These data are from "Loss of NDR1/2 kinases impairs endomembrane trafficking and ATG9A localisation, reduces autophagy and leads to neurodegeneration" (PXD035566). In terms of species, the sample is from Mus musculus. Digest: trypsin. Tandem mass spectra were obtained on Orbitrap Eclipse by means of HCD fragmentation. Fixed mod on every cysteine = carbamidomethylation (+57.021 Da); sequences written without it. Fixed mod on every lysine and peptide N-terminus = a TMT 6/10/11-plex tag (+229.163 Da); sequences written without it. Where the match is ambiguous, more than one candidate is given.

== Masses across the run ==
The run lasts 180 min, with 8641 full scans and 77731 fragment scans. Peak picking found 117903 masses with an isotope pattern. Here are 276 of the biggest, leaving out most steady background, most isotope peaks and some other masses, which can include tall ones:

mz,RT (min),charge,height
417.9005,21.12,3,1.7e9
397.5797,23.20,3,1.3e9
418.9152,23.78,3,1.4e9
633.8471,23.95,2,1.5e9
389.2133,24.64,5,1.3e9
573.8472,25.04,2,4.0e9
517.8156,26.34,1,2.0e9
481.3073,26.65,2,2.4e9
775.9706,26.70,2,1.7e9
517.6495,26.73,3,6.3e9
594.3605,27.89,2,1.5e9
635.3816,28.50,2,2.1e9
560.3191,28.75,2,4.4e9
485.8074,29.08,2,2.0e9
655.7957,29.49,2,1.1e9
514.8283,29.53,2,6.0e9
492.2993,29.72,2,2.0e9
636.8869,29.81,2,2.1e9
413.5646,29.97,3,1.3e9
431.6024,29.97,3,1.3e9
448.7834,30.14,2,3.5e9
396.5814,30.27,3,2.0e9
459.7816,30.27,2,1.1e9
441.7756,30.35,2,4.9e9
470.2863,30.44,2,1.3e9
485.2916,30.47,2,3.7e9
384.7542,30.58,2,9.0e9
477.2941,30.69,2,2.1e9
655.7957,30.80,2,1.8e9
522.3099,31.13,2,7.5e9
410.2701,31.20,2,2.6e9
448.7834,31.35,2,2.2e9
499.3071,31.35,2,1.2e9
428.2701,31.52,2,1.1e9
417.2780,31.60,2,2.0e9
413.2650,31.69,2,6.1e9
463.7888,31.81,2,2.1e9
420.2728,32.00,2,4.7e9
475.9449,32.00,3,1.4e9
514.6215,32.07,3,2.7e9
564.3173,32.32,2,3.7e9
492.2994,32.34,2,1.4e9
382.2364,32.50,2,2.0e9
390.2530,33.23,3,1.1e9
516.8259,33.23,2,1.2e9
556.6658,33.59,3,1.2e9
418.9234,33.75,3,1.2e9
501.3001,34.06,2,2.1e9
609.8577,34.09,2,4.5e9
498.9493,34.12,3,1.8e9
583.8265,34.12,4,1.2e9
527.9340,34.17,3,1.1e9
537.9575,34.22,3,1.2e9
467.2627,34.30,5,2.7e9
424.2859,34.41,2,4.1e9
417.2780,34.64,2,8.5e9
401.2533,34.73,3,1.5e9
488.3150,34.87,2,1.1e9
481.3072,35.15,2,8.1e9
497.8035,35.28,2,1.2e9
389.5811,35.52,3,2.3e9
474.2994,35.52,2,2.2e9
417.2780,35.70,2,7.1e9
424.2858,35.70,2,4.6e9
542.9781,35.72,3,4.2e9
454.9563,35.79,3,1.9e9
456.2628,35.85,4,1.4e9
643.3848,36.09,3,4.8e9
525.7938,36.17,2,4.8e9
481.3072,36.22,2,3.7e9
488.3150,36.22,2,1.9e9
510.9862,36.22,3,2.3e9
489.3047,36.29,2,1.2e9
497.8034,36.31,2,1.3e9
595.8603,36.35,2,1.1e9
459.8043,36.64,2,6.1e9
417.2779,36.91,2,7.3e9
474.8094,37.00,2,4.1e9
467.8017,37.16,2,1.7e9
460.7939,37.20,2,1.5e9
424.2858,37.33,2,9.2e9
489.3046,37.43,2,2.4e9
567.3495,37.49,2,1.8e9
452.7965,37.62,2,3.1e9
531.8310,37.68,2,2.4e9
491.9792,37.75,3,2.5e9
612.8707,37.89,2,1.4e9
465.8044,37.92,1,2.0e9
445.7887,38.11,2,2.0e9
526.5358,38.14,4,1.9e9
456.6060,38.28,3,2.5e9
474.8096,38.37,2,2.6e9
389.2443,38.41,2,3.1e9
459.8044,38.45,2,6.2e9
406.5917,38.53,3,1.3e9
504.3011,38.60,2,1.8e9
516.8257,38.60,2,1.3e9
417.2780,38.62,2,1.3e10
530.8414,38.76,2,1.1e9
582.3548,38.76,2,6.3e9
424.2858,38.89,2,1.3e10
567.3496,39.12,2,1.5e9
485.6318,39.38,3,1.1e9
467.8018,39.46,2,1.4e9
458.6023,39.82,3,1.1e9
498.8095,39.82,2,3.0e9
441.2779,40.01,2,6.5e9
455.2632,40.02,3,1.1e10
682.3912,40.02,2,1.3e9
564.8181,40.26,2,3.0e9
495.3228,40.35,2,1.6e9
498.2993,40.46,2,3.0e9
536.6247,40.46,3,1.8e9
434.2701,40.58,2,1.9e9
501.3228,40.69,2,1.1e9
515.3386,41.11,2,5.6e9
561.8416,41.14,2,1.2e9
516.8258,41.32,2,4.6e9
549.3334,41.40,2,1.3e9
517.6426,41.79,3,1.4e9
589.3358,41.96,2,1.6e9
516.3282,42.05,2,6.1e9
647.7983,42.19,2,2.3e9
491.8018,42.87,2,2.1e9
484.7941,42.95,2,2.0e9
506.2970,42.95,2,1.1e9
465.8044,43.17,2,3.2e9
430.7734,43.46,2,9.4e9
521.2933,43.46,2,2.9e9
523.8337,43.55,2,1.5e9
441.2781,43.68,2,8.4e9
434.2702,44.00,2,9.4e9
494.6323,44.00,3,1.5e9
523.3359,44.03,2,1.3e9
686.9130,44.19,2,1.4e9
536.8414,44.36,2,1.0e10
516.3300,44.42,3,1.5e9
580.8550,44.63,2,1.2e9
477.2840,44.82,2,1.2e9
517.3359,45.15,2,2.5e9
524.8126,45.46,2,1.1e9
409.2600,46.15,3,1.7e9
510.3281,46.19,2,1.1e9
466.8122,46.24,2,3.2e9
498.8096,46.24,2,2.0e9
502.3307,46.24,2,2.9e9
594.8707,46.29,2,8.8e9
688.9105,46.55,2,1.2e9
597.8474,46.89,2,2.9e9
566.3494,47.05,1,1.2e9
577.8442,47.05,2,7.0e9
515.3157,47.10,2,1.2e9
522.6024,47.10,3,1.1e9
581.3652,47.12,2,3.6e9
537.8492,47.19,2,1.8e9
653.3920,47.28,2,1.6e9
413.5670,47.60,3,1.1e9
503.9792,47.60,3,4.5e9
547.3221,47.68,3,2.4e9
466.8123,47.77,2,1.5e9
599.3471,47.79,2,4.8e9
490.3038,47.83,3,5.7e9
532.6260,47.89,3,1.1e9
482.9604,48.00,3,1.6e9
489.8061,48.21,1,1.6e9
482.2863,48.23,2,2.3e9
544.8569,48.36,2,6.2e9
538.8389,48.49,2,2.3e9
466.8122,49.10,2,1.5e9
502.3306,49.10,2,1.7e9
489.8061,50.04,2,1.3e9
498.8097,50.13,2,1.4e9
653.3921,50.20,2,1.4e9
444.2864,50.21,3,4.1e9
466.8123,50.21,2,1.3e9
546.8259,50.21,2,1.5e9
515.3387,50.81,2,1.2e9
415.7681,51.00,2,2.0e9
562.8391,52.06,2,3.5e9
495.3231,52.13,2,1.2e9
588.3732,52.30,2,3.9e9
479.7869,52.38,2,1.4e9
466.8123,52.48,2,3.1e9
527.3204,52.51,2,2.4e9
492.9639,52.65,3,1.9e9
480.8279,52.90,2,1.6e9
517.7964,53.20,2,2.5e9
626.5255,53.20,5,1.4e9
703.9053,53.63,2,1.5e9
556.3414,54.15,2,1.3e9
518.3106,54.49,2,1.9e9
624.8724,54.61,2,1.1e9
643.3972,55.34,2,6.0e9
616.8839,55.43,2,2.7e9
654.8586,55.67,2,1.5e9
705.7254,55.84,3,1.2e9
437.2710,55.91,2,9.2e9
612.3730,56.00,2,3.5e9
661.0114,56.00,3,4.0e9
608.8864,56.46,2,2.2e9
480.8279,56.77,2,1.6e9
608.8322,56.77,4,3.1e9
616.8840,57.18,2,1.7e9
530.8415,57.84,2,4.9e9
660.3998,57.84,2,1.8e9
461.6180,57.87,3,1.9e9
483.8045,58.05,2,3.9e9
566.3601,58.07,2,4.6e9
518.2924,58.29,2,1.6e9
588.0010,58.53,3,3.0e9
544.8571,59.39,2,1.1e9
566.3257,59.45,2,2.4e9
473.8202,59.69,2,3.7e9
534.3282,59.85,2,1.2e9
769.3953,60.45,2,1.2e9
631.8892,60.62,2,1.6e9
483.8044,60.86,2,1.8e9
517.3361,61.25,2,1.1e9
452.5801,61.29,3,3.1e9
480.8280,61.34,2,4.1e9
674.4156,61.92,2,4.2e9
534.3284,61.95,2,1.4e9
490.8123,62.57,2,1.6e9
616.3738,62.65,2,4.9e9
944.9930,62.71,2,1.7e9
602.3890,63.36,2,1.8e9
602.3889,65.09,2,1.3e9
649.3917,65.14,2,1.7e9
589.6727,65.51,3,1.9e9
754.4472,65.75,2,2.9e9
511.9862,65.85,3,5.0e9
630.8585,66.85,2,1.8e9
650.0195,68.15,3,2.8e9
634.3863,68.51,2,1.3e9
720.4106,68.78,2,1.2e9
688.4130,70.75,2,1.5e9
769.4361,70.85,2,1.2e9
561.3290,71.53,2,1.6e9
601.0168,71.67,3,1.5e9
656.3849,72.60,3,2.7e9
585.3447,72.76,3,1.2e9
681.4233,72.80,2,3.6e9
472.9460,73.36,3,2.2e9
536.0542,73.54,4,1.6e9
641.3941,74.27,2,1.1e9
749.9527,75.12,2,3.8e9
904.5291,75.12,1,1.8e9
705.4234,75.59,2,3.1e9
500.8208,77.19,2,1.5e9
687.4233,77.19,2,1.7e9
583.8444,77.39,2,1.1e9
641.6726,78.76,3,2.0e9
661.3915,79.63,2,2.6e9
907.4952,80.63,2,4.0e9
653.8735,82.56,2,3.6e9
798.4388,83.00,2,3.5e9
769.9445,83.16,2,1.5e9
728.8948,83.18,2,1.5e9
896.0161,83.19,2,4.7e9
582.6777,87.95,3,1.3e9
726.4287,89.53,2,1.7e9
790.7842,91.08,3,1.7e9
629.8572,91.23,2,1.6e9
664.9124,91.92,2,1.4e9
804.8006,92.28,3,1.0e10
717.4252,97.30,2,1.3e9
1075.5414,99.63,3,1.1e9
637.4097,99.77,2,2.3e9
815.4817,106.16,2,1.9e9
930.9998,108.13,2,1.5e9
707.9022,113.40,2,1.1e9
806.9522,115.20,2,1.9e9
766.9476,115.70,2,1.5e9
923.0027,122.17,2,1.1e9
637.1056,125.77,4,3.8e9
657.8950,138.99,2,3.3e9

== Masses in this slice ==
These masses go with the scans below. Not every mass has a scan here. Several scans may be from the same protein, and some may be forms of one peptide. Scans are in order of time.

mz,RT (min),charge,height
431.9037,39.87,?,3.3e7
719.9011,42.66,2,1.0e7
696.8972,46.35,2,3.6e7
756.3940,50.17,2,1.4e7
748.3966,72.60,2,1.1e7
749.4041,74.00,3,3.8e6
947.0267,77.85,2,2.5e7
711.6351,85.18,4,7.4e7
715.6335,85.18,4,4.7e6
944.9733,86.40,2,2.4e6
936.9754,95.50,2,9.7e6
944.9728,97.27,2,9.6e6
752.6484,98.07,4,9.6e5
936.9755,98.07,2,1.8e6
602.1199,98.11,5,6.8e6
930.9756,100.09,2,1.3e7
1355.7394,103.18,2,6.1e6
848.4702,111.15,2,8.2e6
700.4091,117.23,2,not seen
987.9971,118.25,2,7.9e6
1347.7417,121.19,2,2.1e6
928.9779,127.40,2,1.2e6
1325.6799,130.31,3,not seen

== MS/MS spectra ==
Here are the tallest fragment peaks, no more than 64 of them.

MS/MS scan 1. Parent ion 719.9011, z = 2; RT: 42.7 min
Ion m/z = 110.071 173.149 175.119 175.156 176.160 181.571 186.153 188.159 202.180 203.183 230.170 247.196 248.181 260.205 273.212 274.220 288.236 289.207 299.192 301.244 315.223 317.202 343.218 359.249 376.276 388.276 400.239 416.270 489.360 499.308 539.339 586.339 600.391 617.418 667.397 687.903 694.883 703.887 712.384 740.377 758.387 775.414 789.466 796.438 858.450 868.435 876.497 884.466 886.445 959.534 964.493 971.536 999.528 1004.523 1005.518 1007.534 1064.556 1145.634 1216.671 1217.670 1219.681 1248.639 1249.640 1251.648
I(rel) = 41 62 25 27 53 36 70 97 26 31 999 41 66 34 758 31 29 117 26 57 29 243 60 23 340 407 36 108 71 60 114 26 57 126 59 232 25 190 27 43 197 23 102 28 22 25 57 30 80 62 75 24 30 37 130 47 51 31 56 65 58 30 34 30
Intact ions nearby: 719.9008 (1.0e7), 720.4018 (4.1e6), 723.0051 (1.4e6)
Sequences that fit:
  SVM(ox)SGDQLK (confident, 99%)
Peak labels:
- tag ion, 230.170
- a1, 289.207
- b1, 317.202
- y1-NH3, 359.249
- y1, 376.276
- a2, 388.276
- b2, 416.270
- y2, 489.360
- b3-CH4SO, 499.308
- b4-CH4SO, 586.339
- y3-NH3, 600.391
- y3, 617.418
- parent-CH4SO 2+, 687.903
- b6-CH4SO, 758.387
- y5, 789.466
- y6, 876.497
- b7-CH4SO, 886.445
- y7-CH4SO, 959.534
- b8-CH4SO, 999.528
- y7-H2O, 1005.518

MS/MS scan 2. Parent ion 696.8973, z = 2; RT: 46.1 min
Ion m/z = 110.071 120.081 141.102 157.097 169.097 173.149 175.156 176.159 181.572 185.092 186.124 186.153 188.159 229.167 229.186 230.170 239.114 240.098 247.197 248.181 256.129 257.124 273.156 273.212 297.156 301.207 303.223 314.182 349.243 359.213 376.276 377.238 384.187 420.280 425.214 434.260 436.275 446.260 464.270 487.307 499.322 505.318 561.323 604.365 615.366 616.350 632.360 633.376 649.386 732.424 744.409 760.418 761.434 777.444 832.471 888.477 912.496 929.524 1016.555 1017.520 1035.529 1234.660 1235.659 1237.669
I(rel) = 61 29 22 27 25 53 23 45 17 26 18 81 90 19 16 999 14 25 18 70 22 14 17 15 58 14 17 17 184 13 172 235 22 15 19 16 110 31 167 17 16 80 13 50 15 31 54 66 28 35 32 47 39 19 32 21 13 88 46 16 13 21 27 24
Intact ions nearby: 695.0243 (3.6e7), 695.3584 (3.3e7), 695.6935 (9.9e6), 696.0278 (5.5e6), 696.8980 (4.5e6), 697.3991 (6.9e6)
Sequences that fit:
  FSPAQQEK (confident, 99%)
Peak labels:
- F immonium, 120.081
- int(PA-CO), 141.102
- int(SP-CO), 157.097
- int(PA), 169.097
- int(SP), 185.092
- tag ion, 230.170
- int(SPA), 256.129
- int(QQ), 257.124
- int(PAQ), 297.156
- a1, 349.243
- y1, 376.276
- b1, 377.238
- int(SPAQ), 384.187
- int(PAQQ), 425.214
- a2, 436.275
- b2-H2O, 446.260
- b2, 464.270
- y2-H2O, 487.307
- y2, 505.318
- b3, 561.323
- a4, 604.365
- y3-H2O, 615.366
- y3-NH3, 616.350
- b4, 632.360
- y3, 633.376
- a5, 732.424
- y4-NH3, 744.409
- b5, 760.418
- y4, 761.434
- y5, 832.471
- b6, 888.477
- y6-NH3, 912.496
- y6, 929.524
- y7, 1016.555
- b7, 1017.520

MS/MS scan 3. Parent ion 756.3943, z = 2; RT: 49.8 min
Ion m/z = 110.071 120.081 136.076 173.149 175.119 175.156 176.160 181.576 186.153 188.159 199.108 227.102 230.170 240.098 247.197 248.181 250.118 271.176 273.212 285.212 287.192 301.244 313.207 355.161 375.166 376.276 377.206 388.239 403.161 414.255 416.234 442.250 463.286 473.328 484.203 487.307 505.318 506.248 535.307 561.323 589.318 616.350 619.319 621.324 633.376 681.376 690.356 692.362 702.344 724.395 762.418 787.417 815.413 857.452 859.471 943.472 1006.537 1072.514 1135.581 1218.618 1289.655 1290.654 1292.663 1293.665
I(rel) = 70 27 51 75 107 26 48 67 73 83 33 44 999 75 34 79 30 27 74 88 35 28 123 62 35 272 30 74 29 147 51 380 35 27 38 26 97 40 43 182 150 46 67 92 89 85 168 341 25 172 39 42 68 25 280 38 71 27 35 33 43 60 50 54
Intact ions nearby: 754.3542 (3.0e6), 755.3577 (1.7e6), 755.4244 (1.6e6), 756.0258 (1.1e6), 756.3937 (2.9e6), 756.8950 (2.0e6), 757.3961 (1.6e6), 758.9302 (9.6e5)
Sequences that fit:
  M(ox)EFPEQEK (confident, 99%)
Peak labels:
- F immonium, 120.081
- tag ion, 230.170
- y1, 376.276
- b1, 377.206
- b2-CH4SO, 442.250
- y2-H2O, 487.307
- y2, 505.318
- b2, 506.248
- b3-CH4SO, 589.318
- y3-NH3, 616.350
- y3, 633.376
- parent-CH4SO 2+, 724.395
- y4, 762.418
- b5-CH4SO, 815.413
- y5, 859.471
- b6-CH4SO, 943.472
- y6, 1006.537
- b7-CH4SO, 1072.514
- y7, 1135.581

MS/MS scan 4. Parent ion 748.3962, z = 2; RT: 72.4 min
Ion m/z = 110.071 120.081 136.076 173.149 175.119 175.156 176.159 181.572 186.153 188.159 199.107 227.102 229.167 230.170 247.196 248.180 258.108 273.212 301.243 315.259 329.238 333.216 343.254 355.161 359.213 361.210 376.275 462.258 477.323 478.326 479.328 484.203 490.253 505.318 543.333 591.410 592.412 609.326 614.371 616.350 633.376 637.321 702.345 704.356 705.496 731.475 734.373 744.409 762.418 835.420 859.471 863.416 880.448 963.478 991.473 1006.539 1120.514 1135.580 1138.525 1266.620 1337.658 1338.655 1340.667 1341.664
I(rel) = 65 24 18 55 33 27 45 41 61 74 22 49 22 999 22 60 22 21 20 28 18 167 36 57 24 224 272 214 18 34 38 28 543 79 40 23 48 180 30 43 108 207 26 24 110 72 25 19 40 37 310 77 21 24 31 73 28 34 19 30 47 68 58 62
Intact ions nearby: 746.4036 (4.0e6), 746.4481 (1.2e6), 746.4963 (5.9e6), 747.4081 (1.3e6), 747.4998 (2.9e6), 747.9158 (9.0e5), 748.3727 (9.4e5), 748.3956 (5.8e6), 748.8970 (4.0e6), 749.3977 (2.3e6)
Relative to scan 3, the neutral mass is about 16.00 Da lighter. Recurring here: scan 3's y1, y2, y3, y4, y5, y6 and y7. Shifted by that mass: scan 3's b1 to 361.210, b2 to 490.253.
Sequences that fit:
  MEFPEQEK (confident, 99%)
Peak labels:
- F immonium, 120.081
- int(PE-CO), 199.107
- int(PE), 227.102
- tag ion, 230.170
- int(EQ), 258.108
- a1, 333.216
- int(PEQ), 355.161
- b1, 361.210
- y1, 376.275
- a2, 462.258
- int(PEQE), 484.203
- b2, 490.253
- y2, 505.318
- a3, 609.326
- y3-NH3, 616.350
- y3, 633.376
- b3, 637.321
- b4, 734.373
- y4-H2O, 744.409
- y4, 762.418
- a5, 835.420
- y5, 859.471
- b5, 863.416
- a6, 963.478
- b6, 991.473
- y6, 1006.539
- b7, 1120.514
- y7, 1135.580

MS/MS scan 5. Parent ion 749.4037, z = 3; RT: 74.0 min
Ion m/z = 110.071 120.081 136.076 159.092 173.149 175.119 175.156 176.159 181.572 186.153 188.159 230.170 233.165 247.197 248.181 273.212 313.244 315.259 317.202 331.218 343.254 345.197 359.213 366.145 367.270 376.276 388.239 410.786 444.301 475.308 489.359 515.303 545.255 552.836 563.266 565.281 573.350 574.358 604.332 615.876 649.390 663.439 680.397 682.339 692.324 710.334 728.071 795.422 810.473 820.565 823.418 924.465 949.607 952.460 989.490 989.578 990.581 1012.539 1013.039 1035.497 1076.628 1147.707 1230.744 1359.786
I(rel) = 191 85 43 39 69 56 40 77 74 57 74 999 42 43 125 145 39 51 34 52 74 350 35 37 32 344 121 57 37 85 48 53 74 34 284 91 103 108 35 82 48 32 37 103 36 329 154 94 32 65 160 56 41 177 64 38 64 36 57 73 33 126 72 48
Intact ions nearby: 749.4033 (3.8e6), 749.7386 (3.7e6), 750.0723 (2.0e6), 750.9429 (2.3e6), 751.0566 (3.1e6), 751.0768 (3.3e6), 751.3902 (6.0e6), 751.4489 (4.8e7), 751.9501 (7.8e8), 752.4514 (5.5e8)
Sequences that fit:
  DW(diox)FIEM(ox)PTESKK (probable, 90%)
Peak labels:
- F immonium, 120.081
- W immonium, 159.092
- tag ion, 230.170
- a1, 317.202
- b1, 345.197
- y2 2+, 367.270
- y1, 376.276
- y3 2+, 410.786
- y4 2+, 475.308
- b2-H2O, 545.255
- b2, 563.266
- y6 2+, 574.358
- a3, 682.339
- b3-H2O, 692.324
- b3, 710.334
- parent-CH4SO 3+, 728.071
- a4, 795.422
- y3, 820.565
- b4, 823.418
- a5, 924.465
- y4, 949.607
- b5, 952.460
- b6-CH4SO, 1035.497
- y6, 1147.707
- y7-CH4SO, 1230.744
- y8-CH4SO, 1359.786

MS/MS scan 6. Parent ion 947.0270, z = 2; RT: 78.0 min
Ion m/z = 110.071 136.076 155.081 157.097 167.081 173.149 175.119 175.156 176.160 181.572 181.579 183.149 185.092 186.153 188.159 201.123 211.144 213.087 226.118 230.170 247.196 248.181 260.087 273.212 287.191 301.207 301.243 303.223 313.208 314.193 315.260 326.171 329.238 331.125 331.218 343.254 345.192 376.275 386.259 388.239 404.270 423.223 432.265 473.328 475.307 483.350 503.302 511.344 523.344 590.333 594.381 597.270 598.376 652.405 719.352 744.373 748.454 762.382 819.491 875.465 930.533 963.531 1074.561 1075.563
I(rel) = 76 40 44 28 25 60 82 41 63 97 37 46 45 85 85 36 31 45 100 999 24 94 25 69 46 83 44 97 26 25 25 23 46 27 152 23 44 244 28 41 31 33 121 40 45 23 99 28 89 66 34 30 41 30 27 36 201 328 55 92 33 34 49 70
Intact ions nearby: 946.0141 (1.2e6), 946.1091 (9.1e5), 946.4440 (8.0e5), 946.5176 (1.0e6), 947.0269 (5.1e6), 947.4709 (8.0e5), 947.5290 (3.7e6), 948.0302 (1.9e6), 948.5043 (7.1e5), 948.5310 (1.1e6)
Sequences that fit:
  TTASGDLAQAPGAFK (confident, 99%)
Peak labels:
- int(APG), 226.118
- tag ion, 230.170
- int(SGD), 260.087
- a1, 303.223
- int(ASGD), 331.125
- b1, 331.218
- y1, 376.275
- a2, 404.270
- b2, 432.265
- a3, 475.307
- b3, 503.302
- y2, 523.344
- b4, 590.333
- y3, 594.381
- b6-H2O, 744.373
- y5, 748.454
- b6, 762.382
- y6, 819.491
- b7, 875.465
- b9, 1074.561

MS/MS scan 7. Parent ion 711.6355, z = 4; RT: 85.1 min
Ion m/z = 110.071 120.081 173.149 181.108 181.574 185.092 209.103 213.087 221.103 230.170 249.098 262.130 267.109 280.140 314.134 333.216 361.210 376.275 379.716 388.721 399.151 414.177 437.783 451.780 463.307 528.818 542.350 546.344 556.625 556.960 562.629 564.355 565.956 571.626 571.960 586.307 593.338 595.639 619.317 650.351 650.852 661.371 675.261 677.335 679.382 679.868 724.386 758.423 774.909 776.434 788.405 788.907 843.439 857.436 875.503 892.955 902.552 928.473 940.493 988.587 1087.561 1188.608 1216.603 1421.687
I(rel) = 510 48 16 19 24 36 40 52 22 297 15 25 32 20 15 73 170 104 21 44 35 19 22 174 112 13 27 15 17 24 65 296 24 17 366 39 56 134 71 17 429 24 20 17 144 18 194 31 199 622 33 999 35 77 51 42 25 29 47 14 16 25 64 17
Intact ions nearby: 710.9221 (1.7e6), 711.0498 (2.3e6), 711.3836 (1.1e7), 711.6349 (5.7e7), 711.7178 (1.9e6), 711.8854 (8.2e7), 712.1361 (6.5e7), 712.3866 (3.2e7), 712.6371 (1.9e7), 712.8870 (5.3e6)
Sequences that fit:
  MPSKPGEDFEHAALVPDTSK (confident, 99%)
Peak labels:
- H immonium, 110.071
- F immonium, 120.081
- int(HA-CO), 181.108
- int(PS), 185.092
- int(HA), 209.103
- int(PD), 213.087
- tag ion, 230.170
- int(EH-H2O), 249.098
- int(EH), 267.109
- int(HAA), 280.140
- int(PDT), 314.134
- a1, 333.216
- b1, 361.210
- y1, 376.275
- y5-H2O 2+, 379.716
- y5 2+, 388.721
- int(PGED), 399.151
- int(FEH), 414.177
- b4 2+, 451.780
- y2, 463.307
- b6 2+, 528.818
- int(PSK), 542.350
- y3-H2O, 546.344
- y3, 564.355
- b11 3+, 571.960
- b7 2+, 593.338
- b12 3+, 595.639
- b13 3+, 619.317
- b8 2+, 650.852
- y4-H2O, 661.371
- int(PGEDFE), 675.261
- y4, 679.382
- b9 2+, 724.386
- y5-H2O, 758.423
- y5, 776.434
- b10 2+, 788.907
- b11 2+, 857.436
- y6, 875.503
- b12 2+, 892.955
- b4, 902.552
- b13 2+, 928.473
- y7, 988.587

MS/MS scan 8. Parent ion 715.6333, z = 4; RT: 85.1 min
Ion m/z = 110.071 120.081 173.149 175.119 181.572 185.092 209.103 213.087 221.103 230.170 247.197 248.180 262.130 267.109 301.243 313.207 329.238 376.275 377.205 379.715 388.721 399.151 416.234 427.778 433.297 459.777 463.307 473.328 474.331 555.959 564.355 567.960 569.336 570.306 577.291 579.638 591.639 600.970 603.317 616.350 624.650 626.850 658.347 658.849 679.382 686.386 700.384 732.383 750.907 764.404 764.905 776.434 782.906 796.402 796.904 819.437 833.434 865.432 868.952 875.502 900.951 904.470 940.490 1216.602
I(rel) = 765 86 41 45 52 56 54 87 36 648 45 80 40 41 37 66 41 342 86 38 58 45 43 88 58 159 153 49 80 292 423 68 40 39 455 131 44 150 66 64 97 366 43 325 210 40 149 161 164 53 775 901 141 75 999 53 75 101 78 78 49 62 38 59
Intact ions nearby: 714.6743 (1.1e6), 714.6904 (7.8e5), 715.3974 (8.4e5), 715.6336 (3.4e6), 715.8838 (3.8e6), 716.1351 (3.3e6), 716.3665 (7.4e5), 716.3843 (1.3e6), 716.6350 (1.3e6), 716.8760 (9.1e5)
Compared with scan 7, this peptide measures about 15.99 Da heavier. Shared peaks include scan 7's y1, y2, y3, y4, y5, y5 2+ and y6. Moved by the same mass, divided by the ion's charge: that scan's b1 to 377.205, b4 2+ to 459.777, b8 2+ to 658.849, b9 2+ to 732.383, b10 2+ to 796.904.
Sequences that fit:
  M(ox)PSKPGEDFEHAALVPDTSK (confident, 99%)
Peak labels:
- H immonium, 110.071
- F immonium, 120.081
- int(PS), 185.092
- int(HA), 209.103
- int(PD), 213.087
- tag ion, 230.170
- int(EH), 267.109
- y1, 376.275
- b1, 377.205
- y5-H2O 2+, 379.715
- y5 2+, 388.721
- int(PGED), 399.151
- b4 2+, 459.777
- y2, 463.307
- y3, 564.355
- b11 3+, 577.291
- b12 3+, 600.970
- b13 3+, 624.650
- b8 2+, 658.849
- y4, 679.382
- b9 2+, 732.383
- y5, 776.434
- b10 2+, 796.904
- b11 2+, 865.432
- y6, 875.502
- b12 2+, 900.951

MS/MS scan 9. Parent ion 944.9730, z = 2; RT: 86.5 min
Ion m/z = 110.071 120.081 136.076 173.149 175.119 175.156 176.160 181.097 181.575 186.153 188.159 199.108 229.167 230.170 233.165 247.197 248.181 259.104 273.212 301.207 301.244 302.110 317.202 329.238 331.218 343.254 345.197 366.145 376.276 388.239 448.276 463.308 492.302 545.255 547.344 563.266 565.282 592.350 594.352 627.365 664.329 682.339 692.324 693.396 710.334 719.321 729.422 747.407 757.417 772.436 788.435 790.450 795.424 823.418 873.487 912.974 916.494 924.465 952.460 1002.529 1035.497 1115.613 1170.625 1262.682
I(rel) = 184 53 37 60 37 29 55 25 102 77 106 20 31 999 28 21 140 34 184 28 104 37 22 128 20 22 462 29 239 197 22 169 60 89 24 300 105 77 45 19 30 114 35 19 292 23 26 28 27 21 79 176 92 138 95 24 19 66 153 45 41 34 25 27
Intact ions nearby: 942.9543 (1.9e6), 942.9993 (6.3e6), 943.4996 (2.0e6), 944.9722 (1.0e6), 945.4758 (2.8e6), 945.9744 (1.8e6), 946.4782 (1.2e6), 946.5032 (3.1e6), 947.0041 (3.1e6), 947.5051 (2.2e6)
Compared with scan 5, this peptide measures about 357.26 Da lighter. The peaks in common include that scan's b1, b2, b3, b4, b5 and y1. Moved by the same mass: that scan's y3 to 463.308 (y2 here), y4 to 592.350 (y3 here), y6 to 790.450 (y5 here).
Sequences that fit:
  DW(diox)FIEM(ox)PTESK (probable, 90%)
Peak labels:
- F immonium, 120.081
- tag ion, 230.170
- a1, 317.202
- b1, 345.197
- y1, 376.276
- y2, 463.308
- b2-H2O, 545.255
- b2, 563.266
- y3, 592.350
- a3, 682.339
- b3-H2O, 692.324
- y4, 693.396
- b3, 710.334
- y5-H2O, 772.436
- y5, 790.450
- a4, 795.424
- b4, 823.418
- y6-CH4SO, 873.487
- parent-CH4SO 2+, 912.974
- a5, 924.465
- b5, 952.460
- y7-CH4SO, 1002.529
- b6-CH4SO, 1035.497
- y8-CH4SO, 1115.613
- y9-CH4SO, 1262.682

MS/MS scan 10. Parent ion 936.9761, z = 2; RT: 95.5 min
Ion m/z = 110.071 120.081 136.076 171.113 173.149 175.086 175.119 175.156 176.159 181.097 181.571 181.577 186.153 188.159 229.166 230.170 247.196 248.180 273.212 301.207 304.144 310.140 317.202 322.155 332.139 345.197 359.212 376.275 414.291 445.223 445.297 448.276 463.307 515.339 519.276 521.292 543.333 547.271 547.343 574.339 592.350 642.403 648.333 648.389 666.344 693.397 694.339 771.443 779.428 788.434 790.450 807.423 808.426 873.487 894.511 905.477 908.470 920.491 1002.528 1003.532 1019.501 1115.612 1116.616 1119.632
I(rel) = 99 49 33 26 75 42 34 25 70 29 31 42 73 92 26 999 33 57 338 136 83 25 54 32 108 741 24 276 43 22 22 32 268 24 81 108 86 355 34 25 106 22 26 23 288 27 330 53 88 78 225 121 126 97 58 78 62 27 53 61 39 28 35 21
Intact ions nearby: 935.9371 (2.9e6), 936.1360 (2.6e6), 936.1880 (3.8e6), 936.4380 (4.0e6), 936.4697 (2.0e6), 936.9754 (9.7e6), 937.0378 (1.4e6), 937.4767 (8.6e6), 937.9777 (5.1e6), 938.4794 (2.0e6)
Against scan 9, the neutral mass is about 15.99 Da lighter. The peaks in common include scan 9's b1, y1, y2, y3, y4 and y5. Shifted by that mass: scan 9's b2 to 547.271, b3 to 694.339, b4 to 807.423.
Sequences that fit:
  DW(ox)FIEM(ox)PTESK (probable, 90%)
Peak labels:
- F immonium, 120.081
- tag ion, 230.170
- a1, 317.202
- b1, 345.197
- y1, 376.275
- y2-H2O, 445.297
- y2, 463.307
- a2, 519.276
- b2, 547.271
- y3-H2O, 574.339
- y3, 592.350
- a3, 666.344
- y4, 693.397
- b3, 694.339
- a4, 779.428
- y5, 790.450
- b4, 807.423
- b4 iso1, 808.426
- y6-CH4SO, 873.487
- y7-CH4SO, 1002.528
- y7-CH4SO iso1, 1003.532
- b6-CH4SO, 1019.501
- y8-CH4SO, 1115.612
- y8-CH4SO iso1, 1116.616

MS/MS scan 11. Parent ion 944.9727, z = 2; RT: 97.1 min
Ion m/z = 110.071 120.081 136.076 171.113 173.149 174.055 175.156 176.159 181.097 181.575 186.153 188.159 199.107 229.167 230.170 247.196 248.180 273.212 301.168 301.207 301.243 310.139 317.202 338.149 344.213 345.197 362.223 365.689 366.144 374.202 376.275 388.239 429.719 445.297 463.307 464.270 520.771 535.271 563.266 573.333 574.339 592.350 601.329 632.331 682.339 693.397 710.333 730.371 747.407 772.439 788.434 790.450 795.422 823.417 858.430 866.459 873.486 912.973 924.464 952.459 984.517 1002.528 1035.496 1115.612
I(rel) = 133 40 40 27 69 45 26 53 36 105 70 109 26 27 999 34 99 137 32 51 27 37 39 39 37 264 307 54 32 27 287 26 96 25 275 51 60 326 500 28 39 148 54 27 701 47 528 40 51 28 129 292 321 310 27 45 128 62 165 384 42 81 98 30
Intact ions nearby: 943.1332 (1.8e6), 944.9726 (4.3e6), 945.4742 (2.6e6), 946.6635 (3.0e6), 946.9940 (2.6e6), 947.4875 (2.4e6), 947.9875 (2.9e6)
The same precursor as scan 9, but 11 min later. The peaks in common include that scan's b3, b4, b5, y1, y2, y3, y4 and y5.
Sequences that fit:
  DW(diox)FIEM(ox)PTESK (probable, 90%)
Peak labels:
- F immonium, 120.081
- int(PT-CO), 171.113
- int(PT-H2O), 181.097
- int(PT), 199.107
- tag ion, 230.170
- a1, 317.202
- int(W(diox)F-CO), 338.149
- b1, 345.197
- int(W(diox)F), 366.144
- y1, 376.275
- y2-H2O, 445.297
- y2, 463.307
- a2, 535.271
- b2, 563.266
- y3-H2O, 574.339
- y3, 592.350
- a3, 682.339
- y4, 693.397
- b3, 710.333
- y5-H2O, 772.439
- y5, 790.450
- a4, 795.422
- b4, 823.417
- y6-CH4SO, 873.486
- parent-CH4SO 2+, 912.973
- a5, 924.464
- b5, 952.459
- y7-CH4SO, 1002.528
- b6-CH4SO, 1035.496
- y8-CH4SO, 1115.612

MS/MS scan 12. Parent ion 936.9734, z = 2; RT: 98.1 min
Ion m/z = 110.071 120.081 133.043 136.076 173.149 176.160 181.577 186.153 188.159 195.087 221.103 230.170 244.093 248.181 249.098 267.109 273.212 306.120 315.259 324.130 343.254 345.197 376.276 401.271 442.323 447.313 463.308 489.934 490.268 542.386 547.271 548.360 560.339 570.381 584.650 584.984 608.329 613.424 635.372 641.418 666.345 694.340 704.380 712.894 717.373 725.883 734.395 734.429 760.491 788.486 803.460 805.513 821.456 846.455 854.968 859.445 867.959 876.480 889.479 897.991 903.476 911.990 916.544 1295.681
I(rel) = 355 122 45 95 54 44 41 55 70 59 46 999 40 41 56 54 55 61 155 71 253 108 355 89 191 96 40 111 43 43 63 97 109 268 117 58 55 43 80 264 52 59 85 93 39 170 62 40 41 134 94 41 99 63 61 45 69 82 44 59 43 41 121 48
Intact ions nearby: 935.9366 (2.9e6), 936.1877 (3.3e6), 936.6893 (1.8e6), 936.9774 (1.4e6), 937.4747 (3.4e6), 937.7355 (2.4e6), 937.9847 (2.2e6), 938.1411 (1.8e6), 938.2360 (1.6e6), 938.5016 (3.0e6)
Sequences that fit:
  DW(ox)FIEM(ox)PTESK (unlikely, 25%)
Peak labels:
- F immonium, 120.081
- tag ion, 230.170
- b1, 345.197
- y1, 376.276
- y2, 463.308
- b2, 547.271
- a3, 666.345
- b3, 694.340

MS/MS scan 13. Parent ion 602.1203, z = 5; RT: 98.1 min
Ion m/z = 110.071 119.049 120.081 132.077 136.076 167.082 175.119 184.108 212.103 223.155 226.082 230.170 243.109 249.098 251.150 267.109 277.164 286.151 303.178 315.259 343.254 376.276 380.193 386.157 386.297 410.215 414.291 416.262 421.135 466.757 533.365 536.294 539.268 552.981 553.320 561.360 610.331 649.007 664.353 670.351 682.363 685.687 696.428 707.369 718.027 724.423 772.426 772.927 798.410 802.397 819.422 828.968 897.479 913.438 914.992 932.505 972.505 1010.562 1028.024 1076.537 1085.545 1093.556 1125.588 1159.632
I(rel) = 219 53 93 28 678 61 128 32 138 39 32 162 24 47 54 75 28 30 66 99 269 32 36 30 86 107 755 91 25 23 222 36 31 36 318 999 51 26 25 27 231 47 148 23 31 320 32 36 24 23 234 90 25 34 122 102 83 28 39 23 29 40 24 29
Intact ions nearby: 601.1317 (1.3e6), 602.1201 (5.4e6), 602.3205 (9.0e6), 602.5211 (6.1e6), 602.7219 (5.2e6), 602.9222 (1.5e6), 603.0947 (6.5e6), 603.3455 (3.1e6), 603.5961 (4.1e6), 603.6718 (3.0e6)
Sequences that fit:
  LAFYPNQDGDILRDQVLHEHIQR (confident, 99%)
Peak labels:
- H immonium, 110.071
- F immonium, 120.081
- Y immonium, 136.076
- y1, 175.119
- int(PN-CO), 184.108
- int(PN), 212.103
- int(LH-CO), 223.155
- tag ion, 230.170
- int(NQ), 243.109
- int(HE-H2O), 249.098
- int(LH), 251.150
- int(HE), 267.109
- y4 2+, 277.164
- y2-NH3, 286.151
- y2, 303.178
- a1, 315.259
- b1, 343.254
- int(LHE), 380.193
- a2, 386.297
- y6 2+, 410.215
- b2, 414.291
- y3, 416.262
- y7 2+, 466.757
- a3, 533.365
- y4-NH3, 536.294
- y13 3+, 552.981
- y4, 553.320
- b3, 561.360
- y15 3+, 610.331
- y5-H2O, 664.353
- y5, 682.363
- a4, 696.428
- y11-NH3 2+, 707.369
- b4, 724.423
- y12 2+, 772.426
- y12 2+ iso1, 772.927
- y6-NH3, 802.397
- y6, 819.422
- y13 2+, 828.968
- y15 2+, 914.992
- y7, 932.505
- y16 2+, 972.505
- y17-NH3 2+, 1028.024
- y18 2+, 1093.556
- y9, 1159.632

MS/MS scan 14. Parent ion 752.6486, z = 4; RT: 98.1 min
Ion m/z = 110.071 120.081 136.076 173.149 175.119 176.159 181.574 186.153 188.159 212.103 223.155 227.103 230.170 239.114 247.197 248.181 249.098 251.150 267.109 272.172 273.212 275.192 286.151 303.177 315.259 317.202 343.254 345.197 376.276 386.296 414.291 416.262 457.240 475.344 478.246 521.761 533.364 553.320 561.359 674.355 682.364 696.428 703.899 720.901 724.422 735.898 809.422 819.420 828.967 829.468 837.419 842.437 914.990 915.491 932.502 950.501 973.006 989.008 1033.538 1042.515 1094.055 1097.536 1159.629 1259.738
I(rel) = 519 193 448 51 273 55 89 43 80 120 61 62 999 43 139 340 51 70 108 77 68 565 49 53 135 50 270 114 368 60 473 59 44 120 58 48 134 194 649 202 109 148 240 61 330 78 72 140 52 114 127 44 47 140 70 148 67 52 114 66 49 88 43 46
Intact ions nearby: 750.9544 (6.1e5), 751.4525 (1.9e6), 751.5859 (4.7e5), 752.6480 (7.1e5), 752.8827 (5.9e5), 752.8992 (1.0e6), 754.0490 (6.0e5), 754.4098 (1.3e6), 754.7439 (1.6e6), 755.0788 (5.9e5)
Sequences that fit:
  LAFYPNQDGDILRDQVLHEHIQR selected as M+1 (confident, 98%)
Peak labels:
- H immonium, 110.071
- F immonium, 120.081
- Y immonium, 136.076
- y1, 175.119
- int(PN), 212.103
- int(LH-CO), 223.155
- tag ion, 230.170
- int(HE-CO), 239.114
- int(HE-H2O), 249.098
- int(LH), 251.150
- int(HE), 267.109
- y2-NH3, 286.151
- y2, 303.177
- a1, 315.259
- b1, 343.254
- a2, 386.296
- b2, 414.291
- y3, 416.262
- a3, 533.364
- y4, 553.320
- b3, 561.359
- y5, 682.364
- a4, 696.428
- b4, 724.422
- y6, 819.420
- y13 2+, 828.967
- y13 2+ iso1, 829.468
- y15 2+, 914.990
- y15 2+ iso1, 915.491
- y7, 932.502
- y9, 1159.629

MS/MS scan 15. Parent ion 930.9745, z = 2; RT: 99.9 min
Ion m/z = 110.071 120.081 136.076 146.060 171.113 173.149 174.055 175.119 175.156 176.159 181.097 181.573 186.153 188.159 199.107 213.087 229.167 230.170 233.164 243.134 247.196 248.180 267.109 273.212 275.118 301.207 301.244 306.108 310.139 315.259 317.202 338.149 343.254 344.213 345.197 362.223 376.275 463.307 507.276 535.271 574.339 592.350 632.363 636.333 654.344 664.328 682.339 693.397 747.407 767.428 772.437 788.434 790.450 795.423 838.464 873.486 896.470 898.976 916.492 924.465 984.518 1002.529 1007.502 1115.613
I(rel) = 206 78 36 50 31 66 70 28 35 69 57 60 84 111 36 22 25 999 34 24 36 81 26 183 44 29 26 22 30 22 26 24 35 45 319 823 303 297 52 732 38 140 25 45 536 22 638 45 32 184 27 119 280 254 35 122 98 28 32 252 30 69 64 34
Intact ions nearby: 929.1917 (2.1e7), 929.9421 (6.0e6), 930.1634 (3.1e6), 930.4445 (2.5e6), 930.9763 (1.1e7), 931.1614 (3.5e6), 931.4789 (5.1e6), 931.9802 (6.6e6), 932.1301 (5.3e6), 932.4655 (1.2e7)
Relative to scan 10, this peptide measures about 12.00 Da lighter. Recurring here: scan 10's b1, y1, y2, y3, y4 and y5. Moved by the same mass: scan 10's b2 to 535.271, b3 to 682.339, b4 to 795.423.
Sequences that fit:
  DW(kyn)FIEM(ox)PTESK (probable, 90%)
Peak labels:
- F immonium, 120.081
- int(PT-CO), 171.113
- int(PT-H2O), 181.097
- int(PT), 199.107
- tag ion, 230.170
- int(IE), 243.134
- a1, 317.202
- int(W(kyn)F), 338.149
- b1, 345.197
- y1, 376.275
- y2, 463.307
- a2, 507.276
- b2, 535.271
- y3-H2O, 574.339
- y3, 592.350
- a3, 654.344
- b3-H2O, 664.328
- b3, 682.339
- y4, 693.397
- a4, 767.428
- y5-H2O, 772.437
- y5, 790.450
- b4, 795.423
- y6-CH4SO, 873.486
- a5, 896.470
- parent-CH4SO 2+, 898.976
- b5, 924.465
- y7-CH4SO, 1002.529
- b6-CH4SO, 1007.502
- y8-CH4SO, 1115.613

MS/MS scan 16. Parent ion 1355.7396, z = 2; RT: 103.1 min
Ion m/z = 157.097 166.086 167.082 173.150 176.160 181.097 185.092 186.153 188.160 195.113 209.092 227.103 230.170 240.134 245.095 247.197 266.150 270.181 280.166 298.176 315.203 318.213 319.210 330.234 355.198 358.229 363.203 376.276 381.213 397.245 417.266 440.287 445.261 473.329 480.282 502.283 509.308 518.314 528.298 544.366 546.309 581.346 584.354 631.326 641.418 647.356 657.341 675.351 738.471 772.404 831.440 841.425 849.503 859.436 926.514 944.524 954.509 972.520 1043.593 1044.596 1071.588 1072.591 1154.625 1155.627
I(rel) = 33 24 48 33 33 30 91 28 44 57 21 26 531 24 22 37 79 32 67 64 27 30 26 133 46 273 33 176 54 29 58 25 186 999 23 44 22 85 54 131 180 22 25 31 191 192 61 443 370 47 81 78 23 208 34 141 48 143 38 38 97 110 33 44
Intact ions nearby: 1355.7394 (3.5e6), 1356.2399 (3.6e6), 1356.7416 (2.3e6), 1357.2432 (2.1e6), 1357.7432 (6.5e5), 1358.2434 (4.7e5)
Sequences that fit:
  QSTEPSIVM(ox)PSIGLSAEPPAPK (confident, 99%)
Peak labels:
- int(PS-CO), 157.097
- int(PS-H2O), 167.082
- int(PS), 185.092
- int(PP), 195.113
- int(EP-H2O), 209.092
- int(EP), 227.103
- tag ion, 230.170
- int(M(ox)P), 245.095
- int(PPA), 266.150
- int(PSI-H2O), 280.166
- int(PSI), 298.176
- a1, 330.234
- int(PSIG), 355.198
- b1, 358.229
- int(PPAP), 363.203
- y1, 376.276
- int(PSIV), 397.245
- a2, 417.266
- b2, 445.261
- y2, 473.329
- a3, 518.314
- b3-H2O, 528.298
- y3, 544.366
- b3, 546.309
- y4, 641.418
- a4, 647.356
- b4-H2O, 657.341
- b4, 675.351
- y5, 738.471
- b5, 772.404
- a6, 831.440
- b6-H2O, 841.425
- y6-H2O, 849.503
- b6, 859.436
- a7, 944.524
- b7-H2O, 954.509
- b7, 972.520
- a8, 1043.593
- a8 iso1, 1044.596
- b8, 1071.588
- b8 iso1, 1072.591
- b9-CH4SO, 1154.625
- b9-CH4SO iso1, 1155.627

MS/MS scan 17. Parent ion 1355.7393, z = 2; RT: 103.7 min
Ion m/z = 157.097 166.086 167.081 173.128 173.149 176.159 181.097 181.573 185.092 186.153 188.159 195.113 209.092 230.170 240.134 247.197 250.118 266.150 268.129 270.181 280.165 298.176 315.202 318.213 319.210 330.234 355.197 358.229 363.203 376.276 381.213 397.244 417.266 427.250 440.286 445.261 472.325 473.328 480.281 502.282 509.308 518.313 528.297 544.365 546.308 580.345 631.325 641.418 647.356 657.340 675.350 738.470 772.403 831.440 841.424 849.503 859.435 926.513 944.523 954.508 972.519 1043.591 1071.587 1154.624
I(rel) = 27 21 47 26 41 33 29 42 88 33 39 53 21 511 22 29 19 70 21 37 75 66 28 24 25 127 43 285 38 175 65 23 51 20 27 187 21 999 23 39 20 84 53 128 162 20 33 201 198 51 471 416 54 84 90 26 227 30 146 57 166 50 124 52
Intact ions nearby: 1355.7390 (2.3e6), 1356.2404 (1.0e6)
Same precursor as scan 16. Shared peaks include scan 16's b6, b7, b8, y1, y2, y3, y4 and y5.
Sequences that fit:
  QSTEPSIVM(ox)PSIGLSAEPPAPK (confident, 99%)
Peak labels:
- int(PS-CO), 157.097
- int(PS-H2O), 167.081
- int(PS), 185.092
- int(PP), 195.113
- tag ion, 230.170
- int(PPA), 266.150
- int(PSI-H2O), 280.165
- int(PSI), 298.176
- a1, 330.234
- int(PSIG), 355.197
- b1, 358.229
- int(PPAP), 363.203
- y1, 376.276
- int(PSIV), 397.244
- a2, 417.266
- b2-H2O, 427.250
- b2, 445.261
- y2, 473.328
- a3, 518.313
- b3-H2O, 528.297
- y3, 544.365
- b3, 546.308
- y4, 641.418
- a4, 647.356
- b4-H2O, 657.340
- b4, 675.350
- y5, 738.470
- b5, 772.403
- a6, 831.440
- b6-H2O, 841.424
- y6-H2O, 849.503
- b6, 859.435
- a7, 944.523
- b7-H2O, 954.508
- b7, 972.519
- a8, 1043.591
- b8, 1071.587
- b9-CH4SO, 1154.624

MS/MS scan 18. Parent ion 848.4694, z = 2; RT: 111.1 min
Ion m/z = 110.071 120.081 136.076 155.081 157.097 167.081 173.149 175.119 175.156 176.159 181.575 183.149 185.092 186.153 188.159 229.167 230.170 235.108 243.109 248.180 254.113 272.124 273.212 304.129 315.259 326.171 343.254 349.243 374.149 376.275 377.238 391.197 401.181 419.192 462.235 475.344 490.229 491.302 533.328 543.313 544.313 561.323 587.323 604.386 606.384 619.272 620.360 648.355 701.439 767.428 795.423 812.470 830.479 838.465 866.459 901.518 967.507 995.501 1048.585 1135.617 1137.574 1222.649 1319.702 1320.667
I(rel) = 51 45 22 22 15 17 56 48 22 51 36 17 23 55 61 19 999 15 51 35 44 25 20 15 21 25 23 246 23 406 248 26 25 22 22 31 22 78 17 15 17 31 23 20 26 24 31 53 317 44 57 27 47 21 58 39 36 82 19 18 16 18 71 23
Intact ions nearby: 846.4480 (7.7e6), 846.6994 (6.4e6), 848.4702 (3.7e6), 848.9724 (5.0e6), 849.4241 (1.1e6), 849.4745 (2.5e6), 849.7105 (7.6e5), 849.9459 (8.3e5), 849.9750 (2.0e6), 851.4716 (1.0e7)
Sequences that fit:
  FPSSFAEPLDK (confident, 99%)
Peak labels:
- F immonium, 120.081
- int(PS-CO), 157.097
- int(PS-H2O), 167.081
- int(PS), 185.092
- tag ion, 230.170
- int(SF), 235.108
- int(PSS-H2O), 254.113
- int(PSS), 272.124
- int(PLD), 326.171
- a1, 349.243
- y1, 376.275
- b1, 377.238
- int(PSSF), 419.192
- int(PSSFA), 490.229
- y2, 491.302
- a3, 533.328
- b3-H2O, 543.313
- b3, 561.323
- y3, 604.386
- int(PSSFAE), 619.272
- a4, 620.360
- b4, 648.355
- y4, 701.439
- a5, 767.428
- b5, 795.423
- y5-H2O, 812.470
- y5, 830.479
- a6, 838.465
- b6, 866.459
- y6, 901.518
- a7, 967.507
- b7, 995.501
- y7, 1048.585
- y8, 1135.617
- y9, 1222.649
- y10, 1319.702
- b10, 1320.667

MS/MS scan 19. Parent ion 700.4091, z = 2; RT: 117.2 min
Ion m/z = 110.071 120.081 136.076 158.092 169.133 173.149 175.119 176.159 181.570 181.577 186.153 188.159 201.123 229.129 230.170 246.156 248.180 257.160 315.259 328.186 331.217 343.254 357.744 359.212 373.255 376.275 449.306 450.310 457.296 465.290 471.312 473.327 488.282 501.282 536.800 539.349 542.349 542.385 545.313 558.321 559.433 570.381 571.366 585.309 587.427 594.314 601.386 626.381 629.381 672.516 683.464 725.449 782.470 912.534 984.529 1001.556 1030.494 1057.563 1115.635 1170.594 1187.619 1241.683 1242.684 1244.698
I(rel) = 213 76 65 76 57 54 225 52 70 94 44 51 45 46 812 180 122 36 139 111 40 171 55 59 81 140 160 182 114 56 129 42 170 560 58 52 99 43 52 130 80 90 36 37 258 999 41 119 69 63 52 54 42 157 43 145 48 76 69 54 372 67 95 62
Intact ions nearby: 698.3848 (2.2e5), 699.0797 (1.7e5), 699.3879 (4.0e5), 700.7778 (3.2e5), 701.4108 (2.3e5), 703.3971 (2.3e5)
Sequences that fit:
  INLLNDLEAR (confident, 99%)
Peak labels:
- y1-NH3, 158.092
- y1, 175.119
- y2-NH3, 229.129
- tag ion, 230.170
- y2, 246.156
- a1, 315.259
- b1, 343.254
- b2, 457.296
- y4, 488.282
- a3, 542.385
- b3, 570.381
- b4, 683.464
- b6, 912.534
- y9, 1057.563

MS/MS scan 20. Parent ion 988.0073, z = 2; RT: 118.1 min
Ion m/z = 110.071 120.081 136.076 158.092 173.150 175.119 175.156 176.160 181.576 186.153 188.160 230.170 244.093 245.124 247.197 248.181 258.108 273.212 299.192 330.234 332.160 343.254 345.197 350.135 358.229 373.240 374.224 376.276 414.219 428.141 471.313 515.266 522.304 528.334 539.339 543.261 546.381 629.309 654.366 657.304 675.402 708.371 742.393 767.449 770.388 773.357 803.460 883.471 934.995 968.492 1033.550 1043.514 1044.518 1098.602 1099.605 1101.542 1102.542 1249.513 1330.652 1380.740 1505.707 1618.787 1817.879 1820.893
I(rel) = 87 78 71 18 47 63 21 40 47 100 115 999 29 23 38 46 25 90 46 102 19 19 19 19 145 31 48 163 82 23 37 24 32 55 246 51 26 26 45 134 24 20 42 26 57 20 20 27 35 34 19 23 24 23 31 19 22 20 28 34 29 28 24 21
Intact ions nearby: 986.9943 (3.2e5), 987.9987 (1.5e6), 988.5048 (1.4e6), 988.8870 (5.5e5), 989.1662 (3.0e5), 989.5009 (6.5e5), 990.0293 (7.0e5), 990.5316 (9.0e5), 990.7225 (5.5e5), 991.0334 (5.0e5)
Sequences that fit:
  QLGFQETAYGEFLSR (confident, 99%)
Peak labels:
- F immonium, 120.081
- Y immonium, 136.076
- y1-NH3, 158.092
- y1, 175.119
- tag ion, 230.170
- y2-NH3, 245.124
- a1, 330.234
- b1, 358.229
- b2, 471.313
- y4, 522.304
- b3, 528.334
- b4, 675.402
- y6, 708.371
- b5, 803.460
- b7, 1033.550
- y9, 1043.514
- y9 iso1, 1044.518

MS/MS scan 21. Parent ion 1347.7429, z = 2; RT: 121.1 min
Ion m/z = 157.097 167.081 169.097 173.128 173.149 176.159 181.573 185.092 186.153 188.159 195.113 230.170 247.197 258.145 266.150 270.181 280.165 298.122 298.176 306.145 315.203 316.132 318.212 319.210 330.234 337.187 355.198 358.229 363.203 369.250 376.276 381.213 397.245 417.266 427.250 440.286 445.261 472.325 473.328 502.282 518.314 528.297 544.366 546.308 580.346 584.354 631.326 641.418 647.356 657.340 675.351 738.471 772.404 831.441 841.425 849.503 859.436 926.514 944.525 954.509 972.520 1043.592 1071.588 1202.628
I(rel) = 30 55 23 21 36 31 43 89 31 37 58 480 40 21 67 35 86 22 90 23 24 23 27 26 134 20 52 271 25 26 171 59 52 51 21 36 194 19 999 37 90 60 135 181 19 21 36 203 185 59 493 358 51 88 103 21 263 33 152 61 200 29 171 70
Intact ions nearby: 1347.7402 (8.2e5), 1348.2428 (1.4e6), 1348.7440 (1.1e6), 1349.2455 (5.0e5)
Compared with scan 17, this peptide measures about 15.99 Da lighter. The peaks in common include scan 17's b6, b7, b8, y1, y2, y3, y4 and y5.
Sequences that fit:
  QSTEPSIVMPSIGLSAEPPAPK (confident, 99%)
Peak labels:
- int(PS-CO), 157.097
- int(PS-H2O), 167.081
- int(PA), 169.097
- int(PS), 185.092
- int(PP), 195.113
- tag ion, 230.170
- int(SIG), 258.145
- int(PPA), 266.150
- int(PSI-H2O), 280.165
- int(MPS-H2O), 298.122
- int(PSI), 298.176
- int(MPS), 316.132
- a1, 330.234
- int(PSIG), 355.198
- b1, 358.229
- int(PPAP), 363.203
- y1, 376.276
- int(PSIV), 397.245
- a2, 417.266
- b2-H2O, 427.250
- b2, 445.261
- y2, 473.328
- a3, 518.314
- b3-H2O, 528.297
- y3, 544.366
- b3, 546.308
- y4, 641.418
- a4, 647.356
- b4-H2O, 657.340
- b4, 675.351
- y5, 738.471
- b5, 772.404
- a6, 831.441
- b6-H2O, 841.425
- y6-H2O, 849.503
- b6, 859.436
- a7, 944.525
- b7-H2O, 954.509
- b7, 972.520
- a8, 1043.592
- b8, 1071.588
- b9, 1202.628

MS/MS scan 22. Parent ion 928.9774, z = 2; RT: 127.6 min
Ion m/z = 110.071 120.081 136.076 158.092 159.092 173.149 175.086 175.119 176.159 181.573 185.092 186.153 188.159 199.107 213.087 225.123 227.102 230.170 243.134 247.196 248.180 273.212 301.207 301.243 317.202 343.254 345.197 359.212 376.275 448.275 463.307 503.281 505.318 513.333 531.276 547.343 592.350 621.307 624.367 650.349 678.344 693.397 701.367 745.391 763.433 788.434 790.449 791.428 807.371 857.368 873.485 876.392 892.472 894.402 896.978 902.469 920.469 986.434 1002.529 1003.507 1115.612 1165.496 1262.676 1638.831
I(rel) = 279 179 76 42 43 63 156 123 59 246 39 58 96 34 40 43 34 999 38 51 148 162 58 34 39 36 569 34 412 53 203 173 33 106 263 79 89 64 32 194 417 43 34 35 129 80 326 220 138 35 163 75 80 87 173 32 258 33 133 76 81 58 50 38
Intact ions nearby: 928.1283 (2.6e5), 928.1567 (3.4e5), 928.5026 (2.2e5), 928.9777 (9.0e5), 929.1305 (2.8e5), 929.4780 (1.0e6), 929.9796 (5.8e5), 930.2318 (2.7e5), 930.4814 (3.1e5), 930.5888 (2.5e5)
Against scan 10, the neutral mass is about 16.00 Da lighter. The peaks in common include that scan's b1, y1, y2, y3, y4 and y5. Moved by the same mass: scan 10's b2 to 531.276, b3 to 678.344, b4 to 791.428.
Sequences that fit:
  DWFIEM(ox)PTESK (confident, 99%)
Peak labels:
- F immonium, 120.081
- W immonium, 159.092
- int(PT), 199.107
- int(IE-H2O), 225.123
- tag ion, 230.170
- int(IE), 243.134
- a1, 317.202
- b1, 345.197
- y1, 376.275
- y2, 463.307
- a2, 503.281
- b2, 531.276
- y3, 592.350
- a3, 650.349
- b3, 678.344
- y4, 693.397
- a4, 763.433
- y5, 790.449
- b4, 791.428
- y6-CH4SO, 873.485
- a5, 892.472
- parent-CH4SO 2+, 896.978
- b5, 920.469
- y7-CH4SO, 1002.529
- b6-CH4SO, 1003.507
- y8-CH4SO, 1115.612
- y9-CH4SO, 1262.676

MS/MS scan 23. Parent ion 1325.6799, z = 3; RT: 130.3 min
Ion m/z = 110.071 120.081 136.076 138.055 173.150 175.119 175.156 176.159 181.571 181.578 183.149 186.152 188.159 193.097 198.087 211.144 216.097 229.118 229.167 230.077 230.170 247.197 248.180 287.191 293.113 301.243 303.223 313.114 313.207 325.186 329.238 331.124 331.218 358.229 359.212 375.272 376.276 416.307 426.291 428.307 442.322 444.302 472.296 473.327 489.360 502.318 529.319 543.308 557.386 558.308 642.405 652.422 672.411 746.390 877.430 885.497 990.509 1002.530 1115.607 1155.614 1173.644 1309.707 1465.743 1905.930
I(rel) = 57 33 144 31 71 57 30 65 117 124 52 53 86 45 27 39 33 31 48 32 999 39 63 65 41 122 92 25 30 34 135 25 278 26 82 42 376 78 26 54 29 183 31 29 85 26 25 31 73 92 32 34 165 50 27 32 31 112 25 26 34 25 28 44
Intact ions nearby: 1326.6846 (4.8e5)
Sequences that fit:
  TIIDNTDLGYEVLPINTQYEGM(ox)RDCINTIK selected as M+1 (probable, 85%)
Peak labels:
- Y immonium, 136.076
- tag ion, 230.170
- y3-NH3 2+, 287.191
- a1, 303.223
- int(DNT-H2O), 313.114
- int(PIN), 325.186
- int(DNT), 331.124
- b1, 331.218
- y1, 376.276
- a2, 416.307
- b2-H2O, 426.291
- b2, 444.302
- y2, 489.360
- b3, 557.386
- b4, 672.411
- b7, 1002.530
- b8, 1115.607
- b9-NH3, 1155.614

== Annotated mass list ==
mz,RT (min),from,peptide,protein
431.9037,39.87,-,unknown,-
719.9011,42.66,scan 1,SVM(ox)SGDQLK,Gapvd1
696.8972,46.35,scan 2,FSPAQQEK,Gapvd1
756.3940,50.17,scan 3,M(ox)EFPEQEK,Map2
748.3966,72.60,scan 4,MEFPEQEK,Map2
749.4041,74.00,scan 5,DW(diox)FIEM(ox)PTESKK,Map2
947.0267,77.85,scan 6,TTASGDLAQAPGAFK,a variant or close relative of Map2
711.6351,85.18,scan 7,MPSKPGEDFEHAALVPDTSK,Map2
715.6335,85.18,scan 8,M(ox)PSKPGEDFEHAALVPDTSK,Map2
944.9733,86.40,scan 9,DW(diox)FIEM(ox)PTESK,Map2
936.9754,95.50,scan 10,DW(ox)FIEM(ox)PTESK,Map2
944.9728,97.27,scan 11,DW(diox)FIEM(ox)PTESK,Map2
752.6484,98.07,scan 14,LAFYPNQDGDILRDQVLHEHIQR selected as M+1,Gapvd1
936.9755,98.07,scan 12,DW(ox)FIEM(ox)PTESK (only a guess),"Map2, if the peptide is right"
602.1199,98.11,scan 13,LAFYPNQDGDILRDQVLHEHIQR,Gapvd1
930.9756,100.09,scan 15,DW(kyn)FIEM(ox)PTESK,Map2
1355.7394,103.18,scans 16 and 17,QSTEPSIVM(ox)PSIGLSAEPPAPK,Map2
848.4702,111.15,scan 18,FPSSFAEPLDK,Map2
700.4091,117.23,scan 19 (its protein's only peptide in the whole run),INLLNDLEAR,Rab11fip4 (rests on one peptide)
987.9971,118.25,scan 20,QLGFQETAYGEFLSR,Gapvd1
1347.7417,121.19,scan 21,QSTEPSIVMPSIGLSAEPPAPK,Map2
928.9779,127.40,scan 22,DWFIEM(ox)PTESK,Map2
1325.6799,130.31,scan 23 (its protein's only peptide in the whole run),TIIDNTDLGYEVLPINTQYEGM(ox)RDCINTIK selected as M+1,Slc25a46 (rests on one peptide)

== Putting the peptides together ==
- Scans 1, 2, 13, 14 and 20: 4 peptides of GTPase-activating protein and VPS9 domain-containing protein 1 (Gapvd1, Q6PAR5). These scans cover residues 88-102, 226-233, 423-431 and 1308-1330 of its 1458 residues.
- Scans 3, 4, 5, 6, 7, 8, 9, 10, 11, 15, 16, 17, 18, 21 and 22: 7 peptides of Microtubule-associated protein 2 (Map2, P20357) or of its close relatives. Scan 12 may belong here too.